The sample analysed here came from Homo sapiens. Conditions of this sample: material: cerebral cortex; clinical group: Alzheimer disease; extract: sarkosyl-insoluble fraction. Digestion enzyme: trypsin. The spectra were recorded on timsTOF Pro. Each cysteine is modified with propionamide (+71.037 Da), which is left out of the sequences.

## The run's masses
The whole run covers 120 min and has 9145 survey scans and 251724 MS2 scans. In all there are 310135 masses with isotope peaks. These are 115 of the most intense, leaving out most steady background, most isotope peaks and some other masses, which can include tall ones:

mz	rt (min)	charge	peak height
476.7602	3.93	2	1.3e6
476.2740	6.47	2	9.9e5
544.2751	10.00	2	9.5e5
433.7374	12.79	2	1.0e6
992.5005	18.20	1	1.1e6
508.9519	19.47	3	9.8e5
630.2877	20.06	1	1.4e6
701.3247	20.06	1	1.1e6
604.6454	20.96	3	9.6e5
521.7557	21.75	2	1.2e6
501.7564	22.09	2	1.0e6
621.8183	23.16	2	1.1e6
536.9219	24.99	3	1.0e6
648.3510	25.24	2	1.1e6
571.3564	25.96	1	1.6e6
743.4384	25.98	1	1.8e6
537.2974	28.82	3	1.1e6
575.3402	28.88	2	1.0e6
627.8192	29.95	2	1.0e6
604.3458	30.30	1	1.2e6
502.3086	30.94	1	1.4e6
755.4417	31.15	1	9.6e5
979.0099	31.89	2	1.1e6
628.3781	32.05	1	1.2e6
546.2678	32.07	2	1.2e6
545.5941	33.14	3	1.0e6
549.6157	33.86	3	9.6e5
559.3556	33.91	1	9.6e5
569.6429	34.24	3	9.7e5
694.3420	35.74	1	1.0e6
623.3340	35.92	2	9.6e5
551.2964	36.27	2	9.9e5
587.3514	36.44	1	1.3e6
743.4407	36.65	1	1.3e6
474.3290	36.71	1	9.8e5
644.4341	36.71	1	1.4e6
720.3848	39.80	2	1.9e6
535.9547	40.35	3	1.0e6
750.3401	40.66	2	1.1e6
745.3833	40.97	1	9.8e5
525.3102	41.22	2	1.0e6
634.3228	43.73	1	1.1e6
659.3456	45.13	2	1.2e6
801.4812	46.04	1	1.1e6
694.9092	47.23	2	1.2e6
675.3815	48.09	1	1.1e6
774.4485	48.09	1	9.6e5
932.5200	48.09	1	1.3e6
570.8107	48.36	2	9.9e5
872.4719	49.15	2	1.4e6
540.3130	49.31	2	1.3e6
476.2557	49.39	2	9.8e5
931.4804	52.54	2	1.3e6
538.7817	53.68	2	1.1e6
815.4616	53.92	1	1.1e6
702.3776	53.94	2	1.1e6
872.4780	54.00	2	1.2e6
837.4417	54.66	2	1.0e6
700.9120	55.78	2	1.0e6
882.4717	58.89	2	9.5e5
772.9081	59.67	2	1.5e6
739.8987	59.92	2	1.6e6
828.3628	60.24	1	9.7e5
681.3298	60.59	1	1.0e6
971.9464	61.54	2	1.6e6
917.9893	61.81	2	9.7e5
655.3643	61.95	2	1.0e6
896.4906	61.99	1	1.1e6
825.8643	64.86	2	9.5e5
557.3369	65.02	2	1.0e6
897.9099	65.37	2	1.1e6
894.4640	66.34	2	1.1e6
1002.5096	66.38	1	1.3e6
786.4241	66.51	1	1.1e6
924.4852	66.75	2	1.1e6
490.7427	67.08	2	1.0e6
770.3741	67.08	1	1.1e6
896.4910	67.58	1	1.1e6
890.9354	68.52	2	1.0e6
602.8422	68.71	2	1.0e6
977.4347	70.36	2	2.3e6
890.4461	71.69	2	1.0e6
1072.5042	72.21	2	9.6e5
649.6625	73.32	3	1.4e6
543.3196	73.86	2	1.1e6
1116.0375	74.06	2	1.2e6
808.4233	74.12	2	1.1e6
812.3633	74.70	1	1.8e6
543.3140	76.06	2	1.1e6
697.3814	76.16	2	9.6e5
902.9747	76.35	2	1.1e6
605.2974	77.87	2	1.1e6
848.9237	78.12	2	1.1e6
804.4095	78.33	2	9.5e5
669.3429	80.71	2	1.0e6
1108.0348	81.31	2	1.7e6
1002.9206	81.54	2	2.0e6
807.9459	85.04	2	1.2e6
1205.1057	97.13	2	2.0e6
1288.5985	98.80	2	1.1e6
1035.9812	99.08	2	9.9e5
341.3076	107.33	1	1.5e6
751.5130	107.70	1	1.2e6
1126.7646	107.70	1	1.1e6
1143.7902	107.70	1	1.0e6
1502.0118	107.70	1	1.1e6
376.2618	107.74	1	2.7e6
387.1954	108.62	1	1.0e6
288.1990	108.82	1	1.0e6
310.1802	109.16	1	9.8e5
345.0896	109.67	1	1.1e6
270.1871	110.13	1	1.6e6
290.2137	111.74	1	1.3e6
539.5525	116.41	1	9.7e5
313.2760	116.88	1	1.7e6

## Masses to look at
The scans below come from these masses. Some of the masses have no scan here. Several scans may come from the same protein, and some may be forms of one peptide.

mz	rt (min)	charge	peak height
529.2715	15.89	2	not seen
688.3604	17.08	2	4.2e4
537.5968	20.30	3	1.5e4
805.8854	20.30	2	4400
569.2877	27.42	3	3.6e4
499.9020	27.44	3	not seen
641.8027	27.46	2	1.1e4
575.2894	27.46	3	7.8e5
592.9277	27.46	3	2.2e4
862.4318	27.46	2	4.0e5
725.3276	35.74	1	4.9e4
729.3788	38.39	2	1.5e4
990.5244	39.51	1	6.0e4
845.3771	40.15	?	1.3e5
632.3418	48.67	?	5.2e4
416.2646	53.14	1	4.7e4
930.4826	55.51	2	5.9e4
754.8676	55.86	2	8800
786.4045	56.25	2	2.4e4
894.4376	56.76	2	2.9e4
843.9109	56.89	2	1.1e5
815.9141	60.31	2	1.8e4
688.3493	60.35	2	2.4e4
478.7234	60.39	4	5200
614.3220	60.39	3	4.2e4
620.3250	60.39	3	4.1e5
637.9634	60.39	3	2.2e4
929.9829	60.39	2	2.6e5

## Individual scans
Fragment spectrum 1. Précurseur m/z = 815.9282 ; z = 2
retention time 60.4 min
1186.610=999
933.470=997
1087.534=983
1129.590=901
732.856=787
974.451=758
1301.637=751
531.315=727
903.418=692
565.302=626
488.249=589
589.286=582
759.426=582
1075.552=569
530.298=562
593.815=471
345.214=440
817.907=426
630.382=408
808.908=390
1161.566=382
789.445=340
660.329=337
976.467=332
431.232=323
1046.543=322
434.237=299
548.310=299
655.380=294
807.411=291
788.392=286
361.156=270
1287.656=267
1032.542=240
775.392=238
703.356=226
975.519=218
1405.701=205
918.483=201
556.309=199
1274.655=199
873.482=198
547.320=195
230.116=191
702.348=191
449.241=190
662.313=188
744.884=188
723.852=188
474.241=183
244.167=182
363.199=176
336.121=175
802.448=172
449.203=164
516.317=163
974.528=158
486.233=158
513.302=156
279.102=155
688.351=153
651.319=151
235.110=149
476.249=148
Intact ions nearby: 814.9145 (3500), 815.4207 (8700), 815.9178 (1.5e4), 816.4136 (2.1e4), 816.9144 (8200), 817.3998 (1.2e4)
Hits:
* AALGDKVNSLGETAER - fairly high
Source protein: Spectrin alpha chain, non-erythrocytic 1 (SPTAN1, Q13813)
Assigned peaks: y4 = 476.249; y6 = 662.313; y7 = 775.392; y9 = 976.467; y10 = 1075.552; y13++ = 688.351; y14++ = 744.884; b6 = 556.309; b7 = 655.380; y11-NH3 = 1186.610; y11-NH3++ = 593.815; y12-NH3 = 1301.637; y12-NH3++ = 651.319; p-NH3++ = 807.411

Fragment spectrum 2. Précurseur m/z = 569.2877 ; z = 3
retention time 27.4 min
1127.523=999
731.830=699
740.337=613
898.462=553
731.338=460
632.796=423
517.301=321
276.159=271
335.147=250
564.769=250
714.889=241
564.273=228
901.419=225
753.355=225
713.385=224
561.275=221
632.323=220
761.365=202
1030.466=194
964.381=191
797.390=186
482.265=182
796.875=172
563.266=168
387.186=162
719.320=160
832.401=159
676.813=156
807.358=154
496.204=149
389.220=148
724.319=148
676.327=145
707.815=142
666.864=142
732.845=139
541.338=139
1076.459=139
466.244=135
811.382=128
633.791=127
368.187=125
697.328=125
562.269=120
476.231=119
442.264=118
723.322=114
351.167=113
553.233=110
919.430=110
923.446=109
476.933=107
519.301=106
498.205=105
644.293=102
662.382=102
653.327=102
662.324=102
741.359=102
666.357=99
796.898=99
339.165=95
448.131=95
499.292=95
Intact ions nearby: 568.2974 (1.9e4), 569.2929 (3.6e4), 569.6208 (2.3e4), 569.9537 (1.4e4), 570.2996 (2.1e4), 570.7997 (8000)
Hits: unidentified

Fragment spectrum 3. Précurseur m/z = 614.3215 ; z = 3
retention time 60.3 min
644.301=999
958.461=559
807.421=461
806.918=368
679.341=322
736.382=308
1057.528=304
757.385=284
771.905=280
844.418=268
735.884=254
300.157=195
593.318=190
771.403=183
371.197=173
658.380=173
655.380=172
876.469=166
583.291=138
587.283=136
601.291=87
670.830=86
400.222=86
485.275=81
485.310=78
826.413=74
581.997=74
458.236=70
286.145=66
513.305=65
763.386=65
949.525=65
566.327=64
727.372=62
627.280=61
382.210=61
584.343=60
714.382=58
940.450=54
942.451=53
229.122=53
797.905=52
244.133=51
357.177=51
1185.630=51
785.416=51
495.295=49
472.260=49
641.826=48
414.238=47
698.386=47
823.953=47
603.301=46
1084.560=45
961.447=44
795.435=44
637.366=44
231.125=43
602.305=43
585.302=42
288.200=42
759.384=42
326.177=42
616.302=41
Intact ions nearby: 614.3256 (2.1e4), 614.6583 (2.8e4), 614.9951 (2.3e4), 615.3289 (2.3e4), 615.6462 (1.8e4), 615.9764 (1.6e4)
Hits:
* DLAALGDKVNSLGET[-18.0106]AER - low
* DLAALGDKVNSLGETAE[-18.0106]R - very low
Source protein: Spectrin alpha chain, non-erythrocytic 1 (SPTAN1, Q13813)
Assigned peaks (first sequence): y4 = 458.236; y5 = 587.283; y6 = 644.301; y7 = 757.385; y8 = 844.418; y9 = 958.461; y10 = 1057.528; y11 = 1185.630; y11++ = 593.318; y13++ = 679.341; y14++ = 735.884; y15++ = 771.403; y16++ = 806.918; b2 = 229.122; b3 = 300.157; b4 = 371.197; b11 = 1084.560; y6-NH3 = 627.280; y8-H2O = 826.413; y9-H2O = 940.450; y12-H2O++ = 641.826; y13-NH3++ = 670.830; y14-NH3++ = 727.372; y16-H2O++ = 797.905; int(ALGD) = 357.177; int(GDKV) = 400.222; int(LGDK) = 414.238; y14++ iso1 = 736.382; y15++ iso1 = 771.905; y16++ iso1 = 807.421

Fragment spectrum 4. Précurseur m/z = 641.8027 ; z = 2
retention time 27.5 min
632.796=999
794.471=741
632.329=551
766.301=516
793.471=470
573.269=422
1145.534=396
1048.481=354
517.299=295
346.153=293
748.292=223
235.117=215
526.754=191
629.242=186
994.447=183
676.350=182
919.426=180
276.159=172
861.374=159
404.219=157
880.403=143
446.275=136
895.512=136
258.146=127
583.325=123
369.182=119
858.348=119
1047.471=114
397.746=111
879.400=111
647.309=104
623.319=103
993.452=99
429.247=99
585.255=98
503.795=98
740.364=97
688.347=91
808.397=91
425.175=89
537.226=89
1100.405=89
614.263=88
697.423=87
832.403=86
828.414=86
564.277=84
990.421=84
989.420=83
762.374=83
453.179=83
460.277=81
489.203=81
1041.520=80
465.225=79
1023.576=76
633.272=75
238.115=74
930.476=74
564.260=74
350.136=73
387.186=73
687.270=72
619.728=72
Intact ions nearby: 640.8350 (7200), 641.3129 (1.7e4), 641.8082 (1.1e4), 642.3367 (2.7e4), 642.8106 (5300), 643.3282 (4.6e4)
Hits:
* HPESAEDLQEK - high
Source protein: Spectrin alpha chain, non-erythrocytic 1 (SPTAN1, Q13813)
Assigned peaks: y2 = 276.159; y3 = 404.219; y4 = 517.299; y5 = 632.329; y7 = 832.403; y8 = 919.426; y9 = 1048.481; y10 = 1145.534; y10++ = 573.269; b2 = 235.117; b7 = 766.301; b8 = 879.400; y2-H2O = 258.146; y3-NH3 = 387.186; y10-H2O++ = 564.260; b3-H2O = 346.153; b6-H2O = 633.272; b7-H2O = 748.292; b8-H2O = 861.374; b9-H2O = 989.420; b9-NH3 = 990.421; p-H2O++ = 632.796; int(PESAED) = 629.242

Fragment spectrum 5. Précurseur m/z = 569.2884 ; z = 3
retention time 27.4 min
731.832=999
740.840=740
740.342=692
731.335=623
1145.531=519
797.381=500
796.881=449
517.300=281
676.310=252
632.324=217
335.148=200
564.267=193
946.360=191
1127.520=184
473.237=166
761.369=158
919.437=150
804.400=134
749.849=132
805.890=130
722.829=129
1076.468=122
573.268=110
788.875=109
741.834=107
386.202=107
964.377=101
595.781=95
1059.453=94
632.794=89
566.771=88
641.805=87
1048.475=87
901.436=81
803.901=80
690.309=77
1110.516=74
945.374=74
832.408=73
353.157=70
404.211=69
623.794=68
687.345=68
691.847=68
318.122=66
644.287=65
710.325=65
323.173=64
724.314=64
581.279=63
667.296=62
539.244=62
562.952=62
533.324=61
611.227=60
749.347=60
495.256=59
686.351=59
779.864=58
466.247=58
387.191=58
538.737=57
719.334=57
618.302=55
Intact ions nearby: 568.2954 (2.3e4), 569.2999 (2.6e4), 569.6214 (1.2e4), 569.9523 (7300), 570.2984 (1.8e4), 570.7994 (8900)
Hits: no reliable match

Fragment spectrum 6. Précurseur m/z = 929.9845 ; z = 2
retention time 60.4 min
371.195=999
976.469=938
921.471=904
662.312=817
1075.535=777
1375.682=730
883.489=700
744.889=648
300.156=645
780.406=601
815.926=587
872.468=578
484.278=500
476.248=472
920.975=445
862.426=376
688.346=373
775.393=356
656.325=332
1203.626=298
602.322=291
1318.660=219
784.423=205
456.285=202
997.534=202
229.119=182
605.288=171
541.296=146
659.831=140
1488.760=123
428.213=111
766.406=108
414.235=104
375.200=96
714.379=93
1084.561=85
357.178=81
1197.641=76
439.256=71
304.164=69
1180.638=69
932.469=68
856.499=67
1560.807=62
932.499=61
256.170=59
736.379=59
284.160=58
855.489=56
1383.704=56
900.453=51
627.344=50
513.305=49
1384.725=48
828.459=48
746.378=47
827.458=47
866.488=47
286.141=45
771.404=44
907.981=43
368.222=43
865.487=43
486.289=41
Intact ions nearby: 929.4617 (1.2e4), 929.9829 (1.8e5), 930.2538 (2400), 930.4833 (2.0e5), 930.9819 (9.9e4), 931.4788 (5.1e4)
Compared with scan 1, the neutral mass is about 228.11 Da heavier. The peaks in common include scan 1's y4, y6, y7, y9, y10, y13++ and y14++. Moved by the same mass: that scan's b6 to 784.423 (b8 here), b7 to 883.489 (b9 here).
Hits:
* DLAALGDKVNSLGETAER - high
Source protein: Spectrin alpha chain, non-erythrocytic 1 (SPTAN1, Q13813)
Assigned peaks: y2 = 304.164; y3 = 375.200; y4 = 476.248; y5 = 605.288; y6 = 662.312; y7 = 775.393; y8 = 862.426; y9 = 976.469; y10 = 1075.535; y11 = 1203.626; y11++ = 602.322; y12 = 1318.660; y12++ = 659.831; y13 = 1375.682; y13++ = 688.346; y14 = 1488.760; y14++ = 744.889; y15++ = 780.406; y16++ = 815.926; y17++ = 872.468; b2 = 229.119; b3 = 300.156; b4 = 371.195; b5 = 484.278; b6 = 541.296; b7 = 656.325; b8 = 784.423; b9 = 883.489; b10 = 997.534; b11 = 1084.561; b12 = 1197.641; b14 = 1383.704; y14-NH3++ = 736.379; y15-H2O++ = 771.404; b8-H2O = 766.406; b9-H2O = 865.487; b12-NH3 = 1180.638; a5 = 456.285; a6 = 513.305; a9 = 855.489; p-H2O++ = 920.975; p-NH3++ = 921.471; int(LGD) = 286.141; int(ALGD) = 357.178; int(LGDK) = 414.235; b9-H2O iso1 = 866.488

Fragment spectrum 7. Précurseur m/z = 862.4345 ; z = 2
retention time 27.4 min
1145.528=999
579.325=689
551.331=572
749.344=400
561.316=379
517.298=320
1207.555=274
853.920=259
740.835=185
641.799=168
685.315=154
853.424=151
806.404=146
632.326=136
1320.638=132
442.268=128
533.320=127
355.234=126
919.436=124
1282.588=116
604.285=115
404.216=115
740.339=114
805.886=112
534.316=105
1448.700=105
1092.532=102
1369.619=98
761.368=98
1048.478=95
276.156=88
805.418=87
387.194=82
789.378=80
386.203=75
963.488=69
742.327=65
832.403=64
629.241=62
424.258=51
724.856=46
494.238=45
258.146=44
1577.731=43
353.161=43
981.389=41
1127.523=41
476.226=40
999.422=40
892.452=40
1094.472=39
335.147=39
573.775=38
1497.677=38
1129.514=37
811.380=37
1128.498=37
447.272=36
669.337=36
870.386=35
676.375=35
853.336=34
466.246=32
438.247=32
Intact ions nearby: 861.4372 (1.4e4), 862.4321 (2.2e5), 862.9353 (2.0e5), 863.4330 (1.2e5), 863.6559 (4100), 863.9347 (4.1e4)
Compared with scan 4, this peptide measures about 441.26 Da heavier. Recurring here: scan 4's y2, y3, y4, y5, y7, y8, y9 and y10. Shifted by that mass: that scan's b2 to 676.375 (b6 here), b7 to 1207.555 (b11 here), b8 to 1320.638 (b12 here).
Hits:
* LIQSHPESAEDLQEK - high
Source protein: Spectrin alpha chain, non-erythrocytic 1 (SPTAN1, Q13813)
Assigned peaks: y2 = 276.156; y3 = 404.216; y4 = 517.298; y5 = 632.326; y6 = 761.368; y7 = 832.403; y8 = 919.436; y9 = 1048.478; y10 = 1145.528; y11 = 1282.588; y11++ = 641.799; y12 = 1369.619; y12++ = 685.315; y13 = 1497.677; y13++ = 749.344; y14++ = 805.886; b3 = 355.234; b4 = 442.268; b5 = 579.325; b6 = 676.375; b7 = 805.418; b8 = 892.452; b9 = 963.488; b10 = 1092.532; b11 = 1207.555; b11++ = 604.285; b12 = 1320.638; b13 = 1448.700; b13++ = 724.856; b14 = 1577.731; b14++ = 789.378; y2-H2O = 258.146; y3-H2O = 386.203; y10-H2O = 1127.523; y10-NH3 = 1128.498; y13-H2O++ = 740.339; y13-NH3++ = 740.835; b4-H2O = 424.258; b5-H2O = 561.316; a5 = 551.331; p-H2O++ = 853.424; p-NH3++ = 853.920; int(PESAED) = 629.241

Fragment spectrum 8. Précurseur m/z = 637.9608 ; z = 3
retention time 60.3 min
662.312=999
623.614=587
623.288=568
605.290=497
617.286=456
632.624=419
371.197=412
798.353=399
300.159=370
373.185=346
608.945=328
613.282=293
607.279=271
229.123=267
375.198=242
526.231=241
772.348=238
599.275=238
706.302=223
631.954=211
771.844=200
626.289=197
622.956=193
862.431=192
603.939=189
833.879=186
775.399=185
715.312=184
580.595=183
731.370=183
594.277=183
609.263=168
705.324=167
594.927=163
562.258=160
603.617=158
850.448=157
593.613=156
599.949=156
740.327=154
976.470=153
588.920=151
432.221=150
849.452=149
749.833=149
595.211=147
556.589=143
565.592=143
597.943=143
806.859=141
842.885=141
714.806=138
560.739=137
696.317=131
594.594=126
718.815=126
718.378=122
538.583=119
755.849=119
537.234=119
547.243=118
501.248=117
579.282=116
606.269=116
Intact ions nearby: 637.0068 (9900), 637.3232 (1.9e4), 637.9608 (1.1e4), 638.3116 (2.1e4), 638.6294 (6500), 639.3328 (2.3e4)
Compared with scan 6, this peptide measures about 52.91 Da heavier. Shared peaks include that scan's b3, b4, y3, y5, y6, y7, y8 and y9. Moved by the same mass, divided by the ion's charge: that scan's y13++ to 714.806, y15++ to 806.859.
Hits:
* DLAALGDKVNSLGETAER and an iron(III) ion in place of three protons (+52.911 Da), position not fixed by the fragments - fairly high
Source protein: Spectrin alpha chain, non-erythrocytic 1 (SPTAN1, Q13813)
Assigned peaks: y3 = 375.198; y5 = 605.290; y6 = 662.312; y7 = 775.399; y8 = 862.431; y9 = 976.470; y13++ = 714.806; y15++ = 806.859; b3 = 300.159; b4 = 371.197; b14++ = 718.815; y15-NH3++ = 798.353; y16-NH3++ = 833.879; b11-NH3++ = 560.739; p-H2O+++ = 631.954; y13++ iso1 = 715.312

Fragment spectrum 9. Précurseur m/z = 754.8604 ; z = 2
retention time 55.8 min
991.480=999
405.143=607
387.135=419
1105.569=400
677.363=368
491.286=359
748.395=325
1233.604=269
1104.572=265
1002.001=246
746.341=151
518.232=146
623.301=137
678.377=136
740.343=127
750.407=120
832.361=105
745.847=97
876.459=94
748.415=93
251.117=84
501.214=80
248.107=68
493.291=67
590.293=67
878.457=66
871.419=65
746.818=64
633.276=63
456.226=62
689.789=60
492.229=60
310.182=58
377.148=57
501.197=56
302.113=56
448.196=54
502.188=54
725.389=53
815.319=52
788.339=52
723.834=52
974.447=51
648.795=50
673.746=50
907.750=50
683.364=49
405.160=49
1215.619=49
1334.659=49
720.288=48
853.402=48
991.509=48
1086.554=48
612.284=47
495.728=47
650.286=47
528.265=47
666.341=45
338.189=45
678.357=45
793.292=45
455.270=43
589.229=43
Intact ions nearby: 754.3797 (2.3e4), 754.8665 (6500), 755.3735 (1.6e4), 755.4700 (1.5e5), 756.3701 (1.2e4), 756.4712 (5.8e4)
Hits:
* CTELN[+0.9840]QAWSSLGK - high
Source protein: Spectrin alpha chain, non-erythrocytic 1 (SPTAN1, Q13813)
Assigned peaks: y5 = 491.286; y6 = 677.363; y7 = 748.395; y8 = 876.459; y9 = 991.480; y10 = 1104.572; y11 = 1233.604; y12 = 1334.659; b3 = 405.143; b4 = 518.232; b7 = 832.361; y9-NH3 = 974.447; y10-H2O = 1086.554; y11-H2O = 1215.619; b3-H2O = 387.135; b7-NH3 = 815.319; a2 = 248.107; a3 = 377.148; p-H2O++ = 745.847; p-NH3++ = 746.341

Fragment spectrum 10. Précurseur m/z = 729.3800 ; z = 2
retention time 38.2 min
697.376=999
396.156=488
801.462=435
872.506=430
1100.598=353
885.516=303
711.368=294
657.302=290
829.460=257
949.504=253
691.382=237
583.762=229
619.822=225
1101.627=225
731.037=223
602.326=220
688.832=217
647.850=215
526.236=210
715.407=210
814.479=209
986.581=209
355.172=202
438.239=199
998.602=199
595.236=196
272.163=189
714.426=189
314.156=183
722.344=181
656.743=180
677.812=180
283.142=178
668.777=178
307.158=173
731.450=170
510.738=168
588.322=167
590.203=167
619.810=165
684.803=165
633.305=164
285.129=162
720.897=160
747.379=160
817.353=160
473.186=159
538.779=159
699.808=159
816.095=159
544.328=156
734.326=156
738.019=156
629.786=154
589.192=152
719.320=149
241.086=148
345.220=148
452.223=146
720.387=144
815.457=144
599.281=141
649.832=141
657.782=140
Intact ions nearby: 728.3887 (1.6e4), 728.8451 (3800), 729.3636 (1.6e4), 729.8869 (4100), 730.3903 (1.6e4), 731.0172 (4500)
Hits:
* YGHDLASVQALQR - high
Source protein: Spectrin alpha chain, non-erythrocytic 1 (SPTAN1, Q13813)
Assigned peaks: y6 = 714.426; y7 = 801.462; y8 = 872.506; y10 = 1100.598; y12++ = 647.850; b4 = 473.186; b6 = 657.302; b12-H2O++ = 633.305; p-H2O++ = 720.387

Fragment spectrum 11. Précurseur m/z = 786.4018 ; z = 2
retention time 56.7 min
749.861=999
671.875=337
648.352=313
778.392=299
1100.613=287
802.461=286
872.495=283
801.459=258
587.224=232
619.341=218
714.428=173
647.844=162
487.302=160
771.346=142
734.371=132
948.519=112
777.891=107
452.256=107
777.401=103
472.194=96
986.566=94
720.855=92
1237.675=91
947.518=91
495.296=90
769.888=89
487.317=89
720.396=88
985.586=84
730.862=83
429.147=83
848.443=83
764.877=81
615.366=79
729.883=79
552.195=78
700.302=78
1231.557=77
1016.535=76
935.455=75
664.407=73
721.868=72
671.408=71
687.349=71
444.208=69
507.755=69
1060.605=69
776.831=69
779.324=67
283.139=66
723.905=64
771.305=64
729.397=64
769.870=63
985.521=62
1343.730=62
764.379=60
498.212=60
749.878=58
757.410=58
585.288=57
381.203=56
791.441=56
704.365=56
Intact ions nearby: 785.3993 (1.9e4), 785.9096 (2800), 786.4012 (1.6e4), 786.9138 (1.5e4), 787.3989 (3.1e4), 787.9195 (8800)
Relative to scan 10, this peptide measures about 114.04 Da heavier. Recurring here: that scan's y6, y7, y8, y10 and y12++. Moved by the same mass: scan 10's b4 to 587.224 (b5 here), b6 to 771.346 (b7 here).
Hits:
* NYGHDLASVQALQR - high
Source protein: Spectrin alpha chain, non-erythrocytic 1 (SPTAN1, Q13813)
Assigned peaks: y4 = 487.302; y5 = 615.366; y6 = 714.428; y7 = 801.459; y8 = 872.495; y9 = 985.586; y10 = 1100.613; y11 = 1237.675; y11++ = 619.341; y12++ = 647.844; b4 = 472.194; b5 = 587.224; b6 = 700.302; b7 = 771.346; y13-NH3++ = 720.855; p-H2O++ = 777.401; p-NH3++ = 777.891

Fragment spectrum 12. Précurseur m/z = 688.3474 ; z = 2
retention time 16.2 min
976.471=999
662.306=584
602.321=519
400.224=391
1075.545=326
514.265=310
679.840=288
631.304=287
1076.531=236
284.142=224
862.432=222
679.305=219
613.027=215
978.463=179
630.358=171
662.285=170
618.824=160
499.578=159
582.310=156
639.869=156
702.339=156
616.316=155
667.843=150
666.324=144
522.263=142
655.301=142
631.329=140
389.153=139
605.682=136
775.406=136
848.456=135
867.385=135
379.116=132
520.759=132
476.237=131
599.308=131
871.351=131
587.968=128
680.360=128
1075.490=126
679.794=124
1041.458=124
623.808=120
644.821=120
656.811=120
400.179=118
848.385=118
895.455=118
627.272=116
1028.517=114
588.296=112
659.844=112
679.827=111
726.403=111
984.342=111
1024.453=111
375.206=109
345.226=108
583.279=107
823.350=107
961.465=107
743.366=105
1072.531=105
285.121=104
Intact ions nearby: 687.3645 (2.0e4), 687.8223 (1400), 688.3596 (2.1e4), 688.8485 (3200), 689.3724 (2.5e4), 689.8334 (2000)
Against scan 1, the neutral mass is about 255.16 Da lighter. Shared peaks include that scan's y6, y7, y9 and y10. Moved by the same mass: scan 1's b7 to 400.224 (b4 here).
Hits:
* GDKVNSLGETAER - high
Source protein: Spectrin alpha chain, non-erythrocytic 1 (SPTAN1, Q13813)
Assigned peaks: y3 = 375.206; y6 = 662.306; y7 = 775.406; y8 = 862.432; y9 = 976.471; y10 = 1075.545; y11++ = 602.321; y12++ = 659.844; b4 = 400.224; b5 = 514.265; b11 = 1072.531; b6-H2O = 583.279; p-NH3++ = 679.827

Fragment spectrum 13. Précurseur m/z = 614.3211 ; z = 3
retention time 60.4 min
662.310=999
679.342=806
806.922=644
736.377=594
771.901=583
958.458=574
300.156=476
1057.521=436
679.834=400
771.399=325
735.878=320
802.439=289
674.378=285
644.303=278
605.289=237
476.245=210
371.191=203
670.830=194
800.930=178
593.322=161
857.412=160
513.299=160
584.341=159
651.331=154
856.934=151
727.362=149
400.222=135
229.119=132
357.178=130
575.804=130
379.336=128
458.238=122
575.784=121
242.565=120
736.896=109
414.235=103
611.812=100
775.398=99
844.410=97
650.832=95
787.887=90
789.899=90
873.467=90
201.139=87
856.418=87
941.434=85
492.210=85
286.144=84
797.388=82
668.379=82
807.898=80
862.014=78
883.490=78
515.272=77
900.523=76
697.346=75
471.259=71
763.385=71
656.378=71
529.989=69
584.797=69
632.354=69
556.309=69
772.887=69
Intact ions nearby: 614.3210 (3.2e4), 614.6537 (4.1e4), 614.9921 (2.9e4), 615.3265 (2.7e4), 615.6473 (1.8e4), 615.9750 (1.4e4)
Against scan 6, this peptide measures about 18.01 Da lighter. The peaks in common include scan 6's b2, b3, b4, b9, y4, y5, y6 and y7. Shifted by that mass, divided by the ion's charge: that scan's y8 to 844.410, y9 to 958.458, y10 to 1057.521, y11++ to 593.322, y12++ to 650.832.
Hits:
* DLAALGDKVNS[-18.0106]LGETAER - fairly high
Source protein: Spectrin alpha chain, non-erythrocytic 1 (SPTAN1, Q13813)
Assigned peaks: y4 = 476.245; y5 = 605.289; y6 = 662.310; y7 = 775.398; y8 = 844.410; y9 = 958.458; y10 = 1057.521; y11++ = 593.322; y12++ = 650.832; y13++ = 679.342; y14++ = 735.878; y15++ = 771.399; y16++ = 806.922; b2 = 229.119; b3 = 300.156; b4 = 371.191; b9 = 883.490; y4-H2O = 458.238; y6-H2O = 644.303; y9-NH3 = 941.434; y11-NH3++ = 584.797; y13-NH3++ = 670.830; y14-NH3++ = 727.362; int(ALGD) = 357.178; int(GDKV) = 400.222; int(LGDK) = 414.235; y15++ iso1 = 771.901

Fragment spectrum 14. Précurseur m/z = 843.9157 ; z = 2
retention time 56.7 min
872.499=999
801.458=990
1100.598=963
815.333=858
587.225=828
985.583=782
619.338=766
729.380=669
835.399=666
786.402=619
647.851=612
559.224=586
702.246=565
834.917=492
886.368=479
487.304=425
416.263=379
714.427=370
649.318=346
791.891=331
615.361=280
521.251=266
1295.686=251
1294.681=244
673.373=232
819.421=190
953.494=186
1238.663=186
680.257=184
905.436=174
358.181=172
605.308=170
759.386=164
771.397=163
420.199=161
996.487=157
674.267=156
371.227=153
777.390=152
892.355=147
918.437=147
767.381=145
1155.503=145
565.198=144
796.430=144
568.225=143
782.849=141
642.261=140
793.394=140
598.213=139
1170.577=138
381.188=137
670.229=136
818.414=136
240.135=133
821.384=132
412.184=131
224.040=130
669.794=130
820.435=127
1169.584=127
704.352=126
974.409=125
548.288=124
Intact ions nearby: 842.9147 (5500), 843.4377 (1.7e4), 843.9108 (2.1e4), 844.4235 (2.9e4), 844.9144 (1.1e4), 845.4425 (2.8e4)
Against scan 11, this peptide measures about 115.03 Da heavier. Shared peaks include that scan's y5, y6, y7, y8, y9, y10, y11++ and y12++. Moved by the same mass: scan 11's b4 to 587.225 (b5 here), b5 to 702.246 (b6 here), b6 to 815.333 (b7 here), b7 to 886.368 (b8 here).
Hits:
* DNYGHDLASVQALQR - high
Source protein: Spectrin alpha chain, non-erythrocytic 1 (SPTAN1, Q13813)
Assigned peaks: y3 = 416.263; y4 = 487.304; y5 = 615.361; y6 = 714.427; y7 = 801.458; y8 = 872.499; y9 = 985.583; y10 = 1100.598; y11++ = 619.338; y12 = 1294.681; y12++ = 647.851; y13++ = 729.380; y14++ = 786.402; b5 = 587.225; b6 = 702.246; b7 = 815.333; b8 = 886.368; y14-H2O++ = 777.390; a5 = 559.224; p-H2O++ = 834.917; p-NH3++ = 835.399; int(LASV) = 371.227; y12 iso1 = 1295.686

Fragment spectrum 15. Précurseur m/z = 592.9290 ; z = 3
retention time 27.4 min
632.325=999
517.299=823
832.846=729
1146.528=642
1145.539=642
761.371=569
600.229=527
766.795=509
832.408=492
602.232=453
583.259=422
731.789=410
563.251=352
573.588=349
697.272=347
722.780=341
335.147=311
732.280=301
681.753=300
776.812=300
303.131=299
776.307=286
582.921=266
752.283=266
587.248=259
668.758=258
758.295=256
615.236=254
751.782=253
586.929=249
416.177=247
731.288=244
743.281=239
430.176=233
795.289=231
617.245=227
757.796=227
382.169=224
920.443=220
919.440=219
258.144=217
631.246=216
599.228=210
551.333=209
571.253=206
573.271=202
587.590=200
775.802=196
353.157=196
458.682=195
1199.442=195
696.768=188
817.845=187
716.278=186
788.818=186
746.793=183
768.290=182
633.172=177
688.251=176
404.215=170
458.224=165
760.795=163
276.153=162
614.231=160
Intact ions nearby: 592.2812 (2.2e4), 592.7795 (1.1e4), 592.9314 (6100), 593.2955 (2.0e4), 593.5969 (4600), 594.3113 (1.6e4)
Hits: unassigned

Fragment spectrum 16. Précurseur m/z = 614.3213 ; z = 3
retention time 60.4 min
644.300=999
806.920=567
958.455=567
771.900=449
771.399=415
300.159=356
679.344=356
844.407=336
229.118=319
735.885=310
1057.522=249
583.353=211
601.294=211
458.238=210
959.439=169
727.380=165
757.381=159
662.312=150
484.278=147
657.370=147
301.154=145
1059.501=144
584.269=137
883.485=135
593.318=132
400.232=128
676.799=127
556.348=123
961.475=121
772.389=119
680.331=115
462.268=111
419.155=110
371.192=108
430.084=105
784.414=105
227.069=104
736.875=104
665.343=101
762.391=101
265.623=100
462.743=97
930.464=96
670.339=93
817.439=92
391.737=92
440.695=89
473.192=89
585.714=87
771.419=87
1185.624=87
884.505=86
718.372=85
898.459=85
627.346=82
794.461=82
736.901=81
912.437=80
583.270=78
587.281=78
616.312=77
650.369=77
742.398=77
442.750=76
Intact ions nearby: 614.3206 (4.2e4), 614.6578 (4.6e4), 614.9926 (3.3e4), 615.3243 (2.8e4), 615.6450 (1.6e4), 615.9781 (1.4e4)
Same precursor as scan 13 and at about the same time. A modification may sit on another residue here, which would move the fragments between the two sites. The peaks in common include that scan's y8, y9, y10, y11++, y13++, y14++, y15++ and y16++.
Hits:
* DLAALGDKVNSLGET[-18.0106]AER - low
* DLAALGDKVNSLGETAE[-18.0106]R - very low
Source protein: Spectrin alpha chain, non-erythrocytic 1 (SPTAN1, Q13813)
Assigned peaks (first sequence): y4 = 458.238; y5 = 587.281; y6 = 644.300; y7 = 757.381; y8 = 844.407; y9 = 958.455; y10 = 1057.522; y11 = 1185.624; y11++ = 593.318; y13++ = 679.344; y14++ = 735.885; y15++ = 771.399; y16++ = 806.920; b2 = 229.118; b3 = 300.159; b4 = 371.192; b5 = 484.278; b8 = 784.414; b9 = 883.485; y13-H2O++ = 670.339; y14-NH3++ = 727.380; y15-H2O++ = 762.391; y15++ iso1 = 771.900

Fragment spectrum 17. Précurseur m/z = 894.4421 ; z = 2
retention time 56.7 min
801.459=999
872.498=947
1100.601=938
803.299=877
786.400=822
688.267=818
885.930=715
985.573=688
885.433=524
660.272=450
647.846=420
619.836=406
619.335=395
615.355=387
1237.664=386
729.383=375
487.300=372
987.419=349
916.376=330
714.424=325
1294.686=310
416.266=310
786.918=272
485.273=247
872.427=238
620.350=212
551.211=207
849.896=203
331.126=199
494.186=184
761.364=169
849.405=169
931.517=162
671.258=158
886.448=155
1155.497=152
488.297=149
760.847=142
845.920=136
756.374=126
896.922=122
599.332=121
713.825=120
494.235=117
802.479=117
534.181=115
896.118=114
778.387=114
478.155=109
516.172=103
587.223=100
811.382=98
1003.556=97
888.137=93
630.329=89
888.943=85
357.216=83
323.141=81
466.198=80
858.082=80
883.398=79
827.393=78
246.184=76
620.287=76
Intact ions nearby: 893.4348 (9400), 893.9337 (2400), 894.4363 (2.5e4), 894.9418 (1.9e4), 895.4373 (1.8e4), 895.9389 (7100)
Against scan 14, the neutral mass is about 101.05 Da heavier. The peaks in common include scan 14's y8, y9, y10, y11++, y12, y12++, y13++ and y14++. Shifted by that mass: scan 14's b5 to 688.267 (b6 here), b6 to 803.299 (b7 here), b7 to 916.376 (b8 here), b8 to 987.419 (b9 here).
Hits:
* TDNYGHDLASVQALQR - high
Source protein: Spectrin alpha chain, non-erythrocytic 1 (SPTAN1, Q13813)
Assigned peaks: y3 = 416.266; y4 = 487.300; y5 = 615.355; y6 = 714.424; y7 = 801.459; y8 = 872.498; y9 = 985.573; y10 = 1100.601; y11 = 1237.664; y11++ = 619.335; y12 = 1294.686; y12++ = 647.846; y13++ = 729.383; y14++ = 786.400; b3 = 331.126; b4 = 494.186; b5 = 551.211; b6 = 688.267; b7 = 803.299; b8 = 916.376; b9 = 987.419; b5-NH3 = 534.181; b11-H2O = 1155.497; a6 = 660.272; p-H2O++ = 885.433; p-NH3++ = 885.930; y11++ iso1 = 619.836

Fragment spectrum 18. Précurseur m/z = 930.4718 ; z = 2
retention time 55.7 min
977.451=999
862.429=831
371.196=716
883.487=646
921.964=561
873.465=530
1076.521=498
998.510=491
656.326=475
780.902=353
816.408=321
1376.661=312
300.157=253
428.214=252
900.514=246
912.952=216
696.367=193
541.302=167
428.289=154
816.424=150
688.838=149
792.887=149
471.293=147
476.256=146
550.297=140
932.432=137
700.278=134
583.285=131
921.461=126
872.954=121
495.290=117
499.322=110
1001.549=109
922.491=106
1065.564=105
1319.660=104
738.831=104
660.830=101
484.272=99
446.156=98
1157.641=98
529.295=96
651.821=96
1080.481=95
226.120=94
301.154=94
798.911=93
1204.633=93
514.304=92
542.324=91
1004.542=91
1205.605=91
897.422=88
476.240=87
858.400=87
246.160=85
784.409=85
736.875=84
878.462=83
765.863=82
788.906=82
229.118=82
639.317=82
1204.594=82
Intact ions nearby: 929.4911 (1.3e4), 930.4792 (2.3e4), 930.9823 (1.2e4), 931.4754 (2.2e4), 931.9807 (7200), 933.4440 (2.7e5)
Compared with scan 6, the neutral mass is about 0.97 Da heavier. The peaks in common include scan 6's b4, b5, b6, b7, b8, b9, y4 and y8. Shifted by that mass: scan 6's b10 to 998.510, y9 to 977.451, y10 to 1076.521, y12 to 1319.660, y13 to 1376.661.
Hits:
* DLAALGDKVN[+0.9840]SLGETAER - high
Source protein: Spectrin alpha chain, non-erythrocytic 1 (SPTAN1, Q13813)
Assigned peaks: y4 = 476.240; y8 = 862.429; y9 = 977.451; y10 = 1076.521; y11 = 1204.633; y12 = 1319.660; y13 = 1376.661; y13++ = 688.838; y15++ = 780.902; y16++ = 816.408; y17++ = 872.954; b2 = 229.118; b3 = 300.157; b4 = 371.196; b5 = 484.272; b6 = 541.302; b7 = 656.326; b8 = 784.409; b9 = 883.487; b10 = 998.510; y12-NH3++ = 651.821; y14-NH3++ = 736.875; p-H2O++ = 921.461; p-NH3++ = 921.964

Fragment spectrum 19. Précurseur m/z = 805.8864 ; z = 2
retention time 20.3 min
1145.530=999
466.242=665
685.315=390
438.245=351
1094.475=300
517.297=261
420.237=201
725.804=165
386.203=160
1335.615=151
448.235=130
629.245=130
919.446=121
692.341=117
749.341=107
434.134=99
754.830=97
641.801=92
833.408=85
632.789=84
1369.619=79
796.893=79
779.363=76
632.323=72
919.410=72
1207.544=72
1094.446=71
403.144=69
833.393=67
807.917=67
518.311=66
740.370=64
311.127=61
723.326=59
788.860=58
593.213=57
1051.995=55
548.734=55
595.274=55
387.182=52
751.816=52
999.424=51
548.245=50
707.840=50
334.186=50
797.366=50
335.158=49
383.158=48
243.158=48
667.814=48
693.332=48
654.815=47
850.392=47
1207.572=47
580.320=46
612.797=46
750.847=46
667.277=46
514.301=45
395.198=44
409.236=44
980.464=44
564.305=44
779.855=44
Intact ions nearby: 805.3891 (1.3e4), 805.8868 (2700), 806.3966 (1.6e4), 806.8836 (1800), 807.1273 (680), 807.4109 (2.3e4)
Compared with scan 7, this peptide measures about 113.10 Da lighter. The peaks in common include that scan's y4, y5, y8, y10, y11++, y12, y12++ and y13++. Shifted by that mass: scan 7's b8 to 779.363 (b7 here), b9 to 850.392 (b8 here), b11 to 1094.475 (b10 here), b13 to 1335.615 (b12 here).
Hits:
* IQSHPESAEDLQEK - high
Source protein: Spectrin alpha chain, non-erythrocytic 1 (SPTAN1, Q13813)
Assigned peaks: y4 = 517.297; y5 = 632.323; y8 = 919.446; y10 = 1145.530; y11++ = 641.801; y12 = 1369.619; y12++ = 685.315; y13++ = 749.341; b4 = 466.242; b6 = 692.341; b7 = 779.363; b8 = 850.392; b10 = 1094.475; b11 = 1207.572; b12 = 1335.615; y3-H2O = 386.203; y3-NH3 = 387.182; y11-H2O++ = 632.789; b4-H2O = 448.235; b11-H2O++ = 595.274; a4 = 438.245; p-NH3++ = 797.366; int(SAED) = 403.144; int(PESAED) = 629.245

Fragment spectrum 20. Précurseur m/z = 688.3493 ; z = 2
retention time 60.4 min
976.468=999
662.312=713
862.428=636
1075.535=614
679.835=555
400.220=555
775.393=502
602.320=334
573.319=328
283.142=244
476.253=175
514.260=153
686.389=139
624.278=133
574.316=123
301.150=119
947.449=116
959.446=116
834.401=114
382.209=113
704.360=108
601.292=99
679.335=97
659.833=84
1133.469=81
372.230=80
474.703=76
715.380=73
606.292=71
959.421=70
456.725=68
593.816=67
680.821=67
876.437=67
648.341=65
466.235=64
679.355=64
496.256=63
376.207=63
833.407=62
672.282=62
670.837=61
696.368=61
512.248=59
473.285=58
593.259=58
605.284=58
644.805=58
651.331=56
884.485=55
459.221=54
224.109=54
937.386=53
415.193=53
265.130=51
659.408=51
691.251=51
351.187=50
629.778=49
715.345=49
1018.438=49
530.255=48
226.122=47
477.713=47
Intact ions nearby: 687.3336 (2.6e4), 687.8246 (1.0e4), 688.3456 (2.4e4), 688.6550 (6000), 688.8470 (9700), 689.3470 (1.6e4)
The same precursor as scan 12, but 44 min later. Shared peaks include scan 12's b5, y6, y7, y8, y9, y10, y11++ and y12++.
Hits:
* GDKVNSLGETAER - high
Source protein: Spectrin alpha chain, non-erythrocytic 1 (SPTAN1, Q13813)
Assigned peaks: y4 = 476.253; y5 = 605.284; y6 = 662.312; y7 = 775.393; y8 = 862.428; y9 = 976.468; y10 = 1075.535; y11++ = 602.320; y12++ = 659.833; b3 = 301.150; b4 = 400.220; b5 = 514.260; b6 = 601.292; y4-NH3 = 459.221; y9-NH3 = 959.446; b3-H2O = 283.142; b4-H2O = 382.209; b5-H2O = 496.256; b7-H2O = 696.368; p-H2O++ = 679.335; p-NH3++ = 679.835

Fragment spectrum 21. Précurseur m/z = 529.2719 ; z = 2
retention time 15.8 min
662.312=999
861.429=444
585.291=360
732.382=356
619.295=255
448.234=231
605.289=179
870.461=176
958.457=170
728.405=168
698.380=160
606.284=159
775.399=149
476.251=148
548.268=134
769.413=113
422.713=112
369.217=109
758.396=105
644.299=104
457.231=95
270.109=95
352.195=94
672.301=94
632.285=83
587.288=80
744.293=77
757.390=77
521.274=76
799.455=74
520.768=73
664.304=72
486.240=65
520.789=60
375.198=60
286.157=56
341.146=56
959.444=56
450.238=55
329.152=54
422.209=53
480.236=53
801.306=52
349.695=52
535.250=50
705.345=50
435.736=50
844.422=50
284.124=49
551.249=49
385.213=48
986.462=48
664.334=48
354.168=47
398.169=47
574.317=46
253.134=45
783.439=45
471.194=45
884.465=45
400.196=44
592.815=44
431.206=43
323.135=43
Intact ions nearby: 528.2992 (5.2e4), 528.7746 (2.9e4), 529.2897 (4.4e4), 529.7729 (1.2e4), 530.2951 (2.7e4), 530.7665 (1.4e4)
Hits:
* GETALHMAAR selected as M+1 - medium
* VNS[-18.0106]LGETAER - very low
Source protein: Ankyrin-2 (ANK2, Q01484) (or a close relative), if the peptide is right
Assigned peaks (first sequence): y4 = 448.234; y5 = 585.291; y6 = 698.380; y6++ = 349.695; y7 = 769.413; y7++ = 385.213; y8 = 870.461; y8++ = 435.736; y4-NH3 = 431.206; b3-H2O = 270.109; b4-H2O = 341.146

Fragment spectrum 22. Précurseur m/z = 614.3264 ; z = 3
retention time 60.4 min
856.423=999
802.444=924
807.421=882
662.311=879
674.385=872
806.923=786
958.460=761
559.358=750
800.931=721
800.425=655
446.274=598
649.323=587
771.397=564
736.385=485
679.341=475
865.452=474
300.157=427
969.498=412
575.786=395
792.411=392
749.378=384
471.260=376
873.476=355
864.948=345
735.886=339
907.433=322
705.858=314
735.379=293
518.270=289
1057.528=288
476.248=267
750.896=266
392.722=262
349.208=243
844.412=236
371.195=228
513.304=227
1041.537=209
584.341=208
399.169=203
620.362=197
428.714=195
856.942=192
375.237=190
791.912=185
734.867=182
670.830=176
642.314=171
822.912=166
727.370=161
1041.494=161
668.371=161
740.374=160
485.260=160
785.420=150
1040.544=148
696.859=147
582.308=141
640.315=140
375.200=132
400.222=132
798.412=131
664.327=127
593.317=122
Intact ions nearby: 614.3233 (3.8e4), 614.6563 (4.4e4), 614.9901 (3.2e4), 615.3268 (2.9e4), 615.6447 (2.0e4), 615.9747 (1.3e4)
The same precursor as scan 13 and at about the same time. The peaks in common include scan 13's y8, y9, y10, y11++, y13++, y14++, y15++ and y16++.
Hits:
* DLAALGDKVNS[-18.0106]LGETAER - fairly high
Source protein: Spectrin alpha chain, non-erythrocytic 1 (SPTAN1, Q13813)
Assigned peaks: y3 = 375.200; y4 = 476.248; y6 = 662.311; y8 = 844.412; y9 = 958.460; y10 = 1057.528; y11++ = 593.317; y13++ = 679.341; y14++ = 735.886; y15++ = 771.397; y16++ = 806.923; b3 = 300.157; b4 = 371.195; y12-NH3++ = 642.314; y13-NH3++ = 670.830; y14-NH3++ = 727.370; y16-NH3++ = 798.412; int(GDKV) = 400.222; y14++ iso1 = 736.385; y16++ iso1 = 807.421

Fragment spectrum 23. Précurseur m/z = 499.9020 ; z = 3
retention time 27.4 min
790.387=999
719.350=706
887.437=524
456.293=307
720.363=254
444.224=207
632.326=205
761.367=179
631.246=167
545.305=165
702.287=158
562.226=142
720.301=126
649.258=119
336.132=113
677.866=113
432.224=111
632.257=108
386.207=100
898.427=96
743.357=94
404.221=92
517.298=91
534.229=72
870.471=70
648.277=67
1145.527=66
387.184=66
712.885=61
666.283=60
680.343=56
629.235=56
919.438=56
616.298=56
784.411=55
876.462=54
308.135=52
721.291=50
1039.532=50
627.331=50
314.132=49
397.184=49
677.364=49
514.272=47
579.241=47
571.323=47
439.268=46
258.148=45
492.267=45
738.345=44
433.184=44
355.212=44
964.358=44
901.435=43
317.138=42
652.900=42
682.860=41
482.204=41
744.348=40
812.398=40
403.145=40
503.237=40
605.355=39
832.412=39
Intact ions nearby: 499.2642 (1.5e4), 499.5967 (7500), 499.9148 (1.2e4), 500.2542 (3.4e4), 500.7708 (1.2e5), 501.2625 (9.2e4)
Against scan 19, the neutral mass is about 113.07 Da lighter. The peaks in common include that scan's y4, y5, y8 and y10. Moved by the same mass: scan 19's b7 to 666.283 (b6 here).
Hits:
* QSHPESAEDLQEK - high
Source protein: Spectrin alpha chain, non-erythrocytic 1 (SPTAN1, Q13813)
Assigned peaks: y3 = 404.221; y4 = 517.298; y5 = 632.326; y6 = 761.367; y7 = 832.412; y8 = 919.438; y10 = 1145.527; b6 = 666.283; y2-H2O = 258.148; y3-H2O = 386.207; y3-NH3 = 387.184; y6-H2O = 743.357; y6-NH3 = 744.348; y8-H2O = 901.435; b3-NH3 = 336.132; b4-NH3 = 433.184; b5-NH3 = 562.226; b6-H2O = 648.277; b6-NH3 = 649.258; b7-NH3 = 720.301; b9-NH3 = 964.358; int(PES) = 314.132; int(SAED) = 403.145

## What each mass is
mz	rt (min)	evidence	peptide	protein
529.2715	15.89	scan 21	GETALHMAAR selected as M+1 (uncertain)	ANK2 (or a close relative), if the peptide is right
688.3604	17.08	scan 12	GDKVNSLGETAER	SPTAN1
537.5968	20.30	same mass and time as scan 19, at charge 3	IQSHPESAEDLQEK	SPTAN1
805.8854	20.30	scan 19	IQSHPESAEDLQEK	SPTAN1
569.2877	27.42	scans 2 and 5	unlabelled	-
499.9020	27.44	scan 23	QSHPESAEDLQEK	SPTAN1
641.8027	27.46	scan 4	HPESAEDLQEK	SPTAN1
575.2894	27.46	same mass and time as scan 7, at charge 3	LIQSHPESAEDLQEK	SPTAN1
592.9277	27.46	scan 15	unlabelled	-
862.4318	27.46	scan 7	LIQSHPESAEDLQEK	SPTAN1
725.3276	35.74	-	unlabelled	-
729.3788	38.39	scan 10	YGHDLASVQALQR	SPTAN1
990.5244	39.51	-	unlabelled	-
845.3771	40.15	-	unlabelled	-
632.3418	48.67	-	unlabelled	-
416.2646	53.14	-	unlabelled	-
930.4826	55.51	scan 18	DLAALGDKVN[+0.9840]SLGETAER	SPTAN1
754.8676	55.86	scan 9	CTELN[+0.9840]QAWSSLGK	SPTAN1
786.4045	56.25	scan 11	NYGHDLASVQALQR	SPTAN1
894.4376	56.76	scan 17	TDNYGHDLASVQALQR	SPTAN1
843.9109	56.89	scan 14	DNYGHDLASVQALQR	SPTAN1
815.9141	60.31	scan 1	AALGDKVNSLGETAER	SPTAN1
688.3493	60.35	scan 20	GDKVNSLGETAER	SPTAN1
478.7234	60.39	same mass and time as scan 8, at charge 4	DLAALGDKVNSLGETAER + an iron(III) ion in place of three protons (+52.911 Da) (site open)	SPTAN1
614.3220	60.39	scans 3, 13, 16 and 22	DLAALGDKVNS[-18.0106]LGETAER	SPTAN1
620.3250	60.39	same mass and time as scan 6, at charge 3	DLAALGDKVNSLGETAER	SPTAN1
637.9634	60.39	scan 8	DLAALGDKVNSLGETAER and an iron(III) ion in place of three protons (+52.911 Da), position not fixed by the fragments	SPTAN1
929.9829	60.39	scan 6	DLAALGDKVNSLGETAER	SPTAN1

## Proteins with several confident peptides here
- Scans 1, 3, 4, 6, 7, 8, 9, 10, 11, 12, 13, 14, 16, 17, 18, 19, 20, 22 and 23: 12 peptides of Spectrin alpha chain, non-erythrocytic 1 (SPTAN1, Q13813). These scans cover residues 1258-1273 and 1281-1326 of its 2472 residues.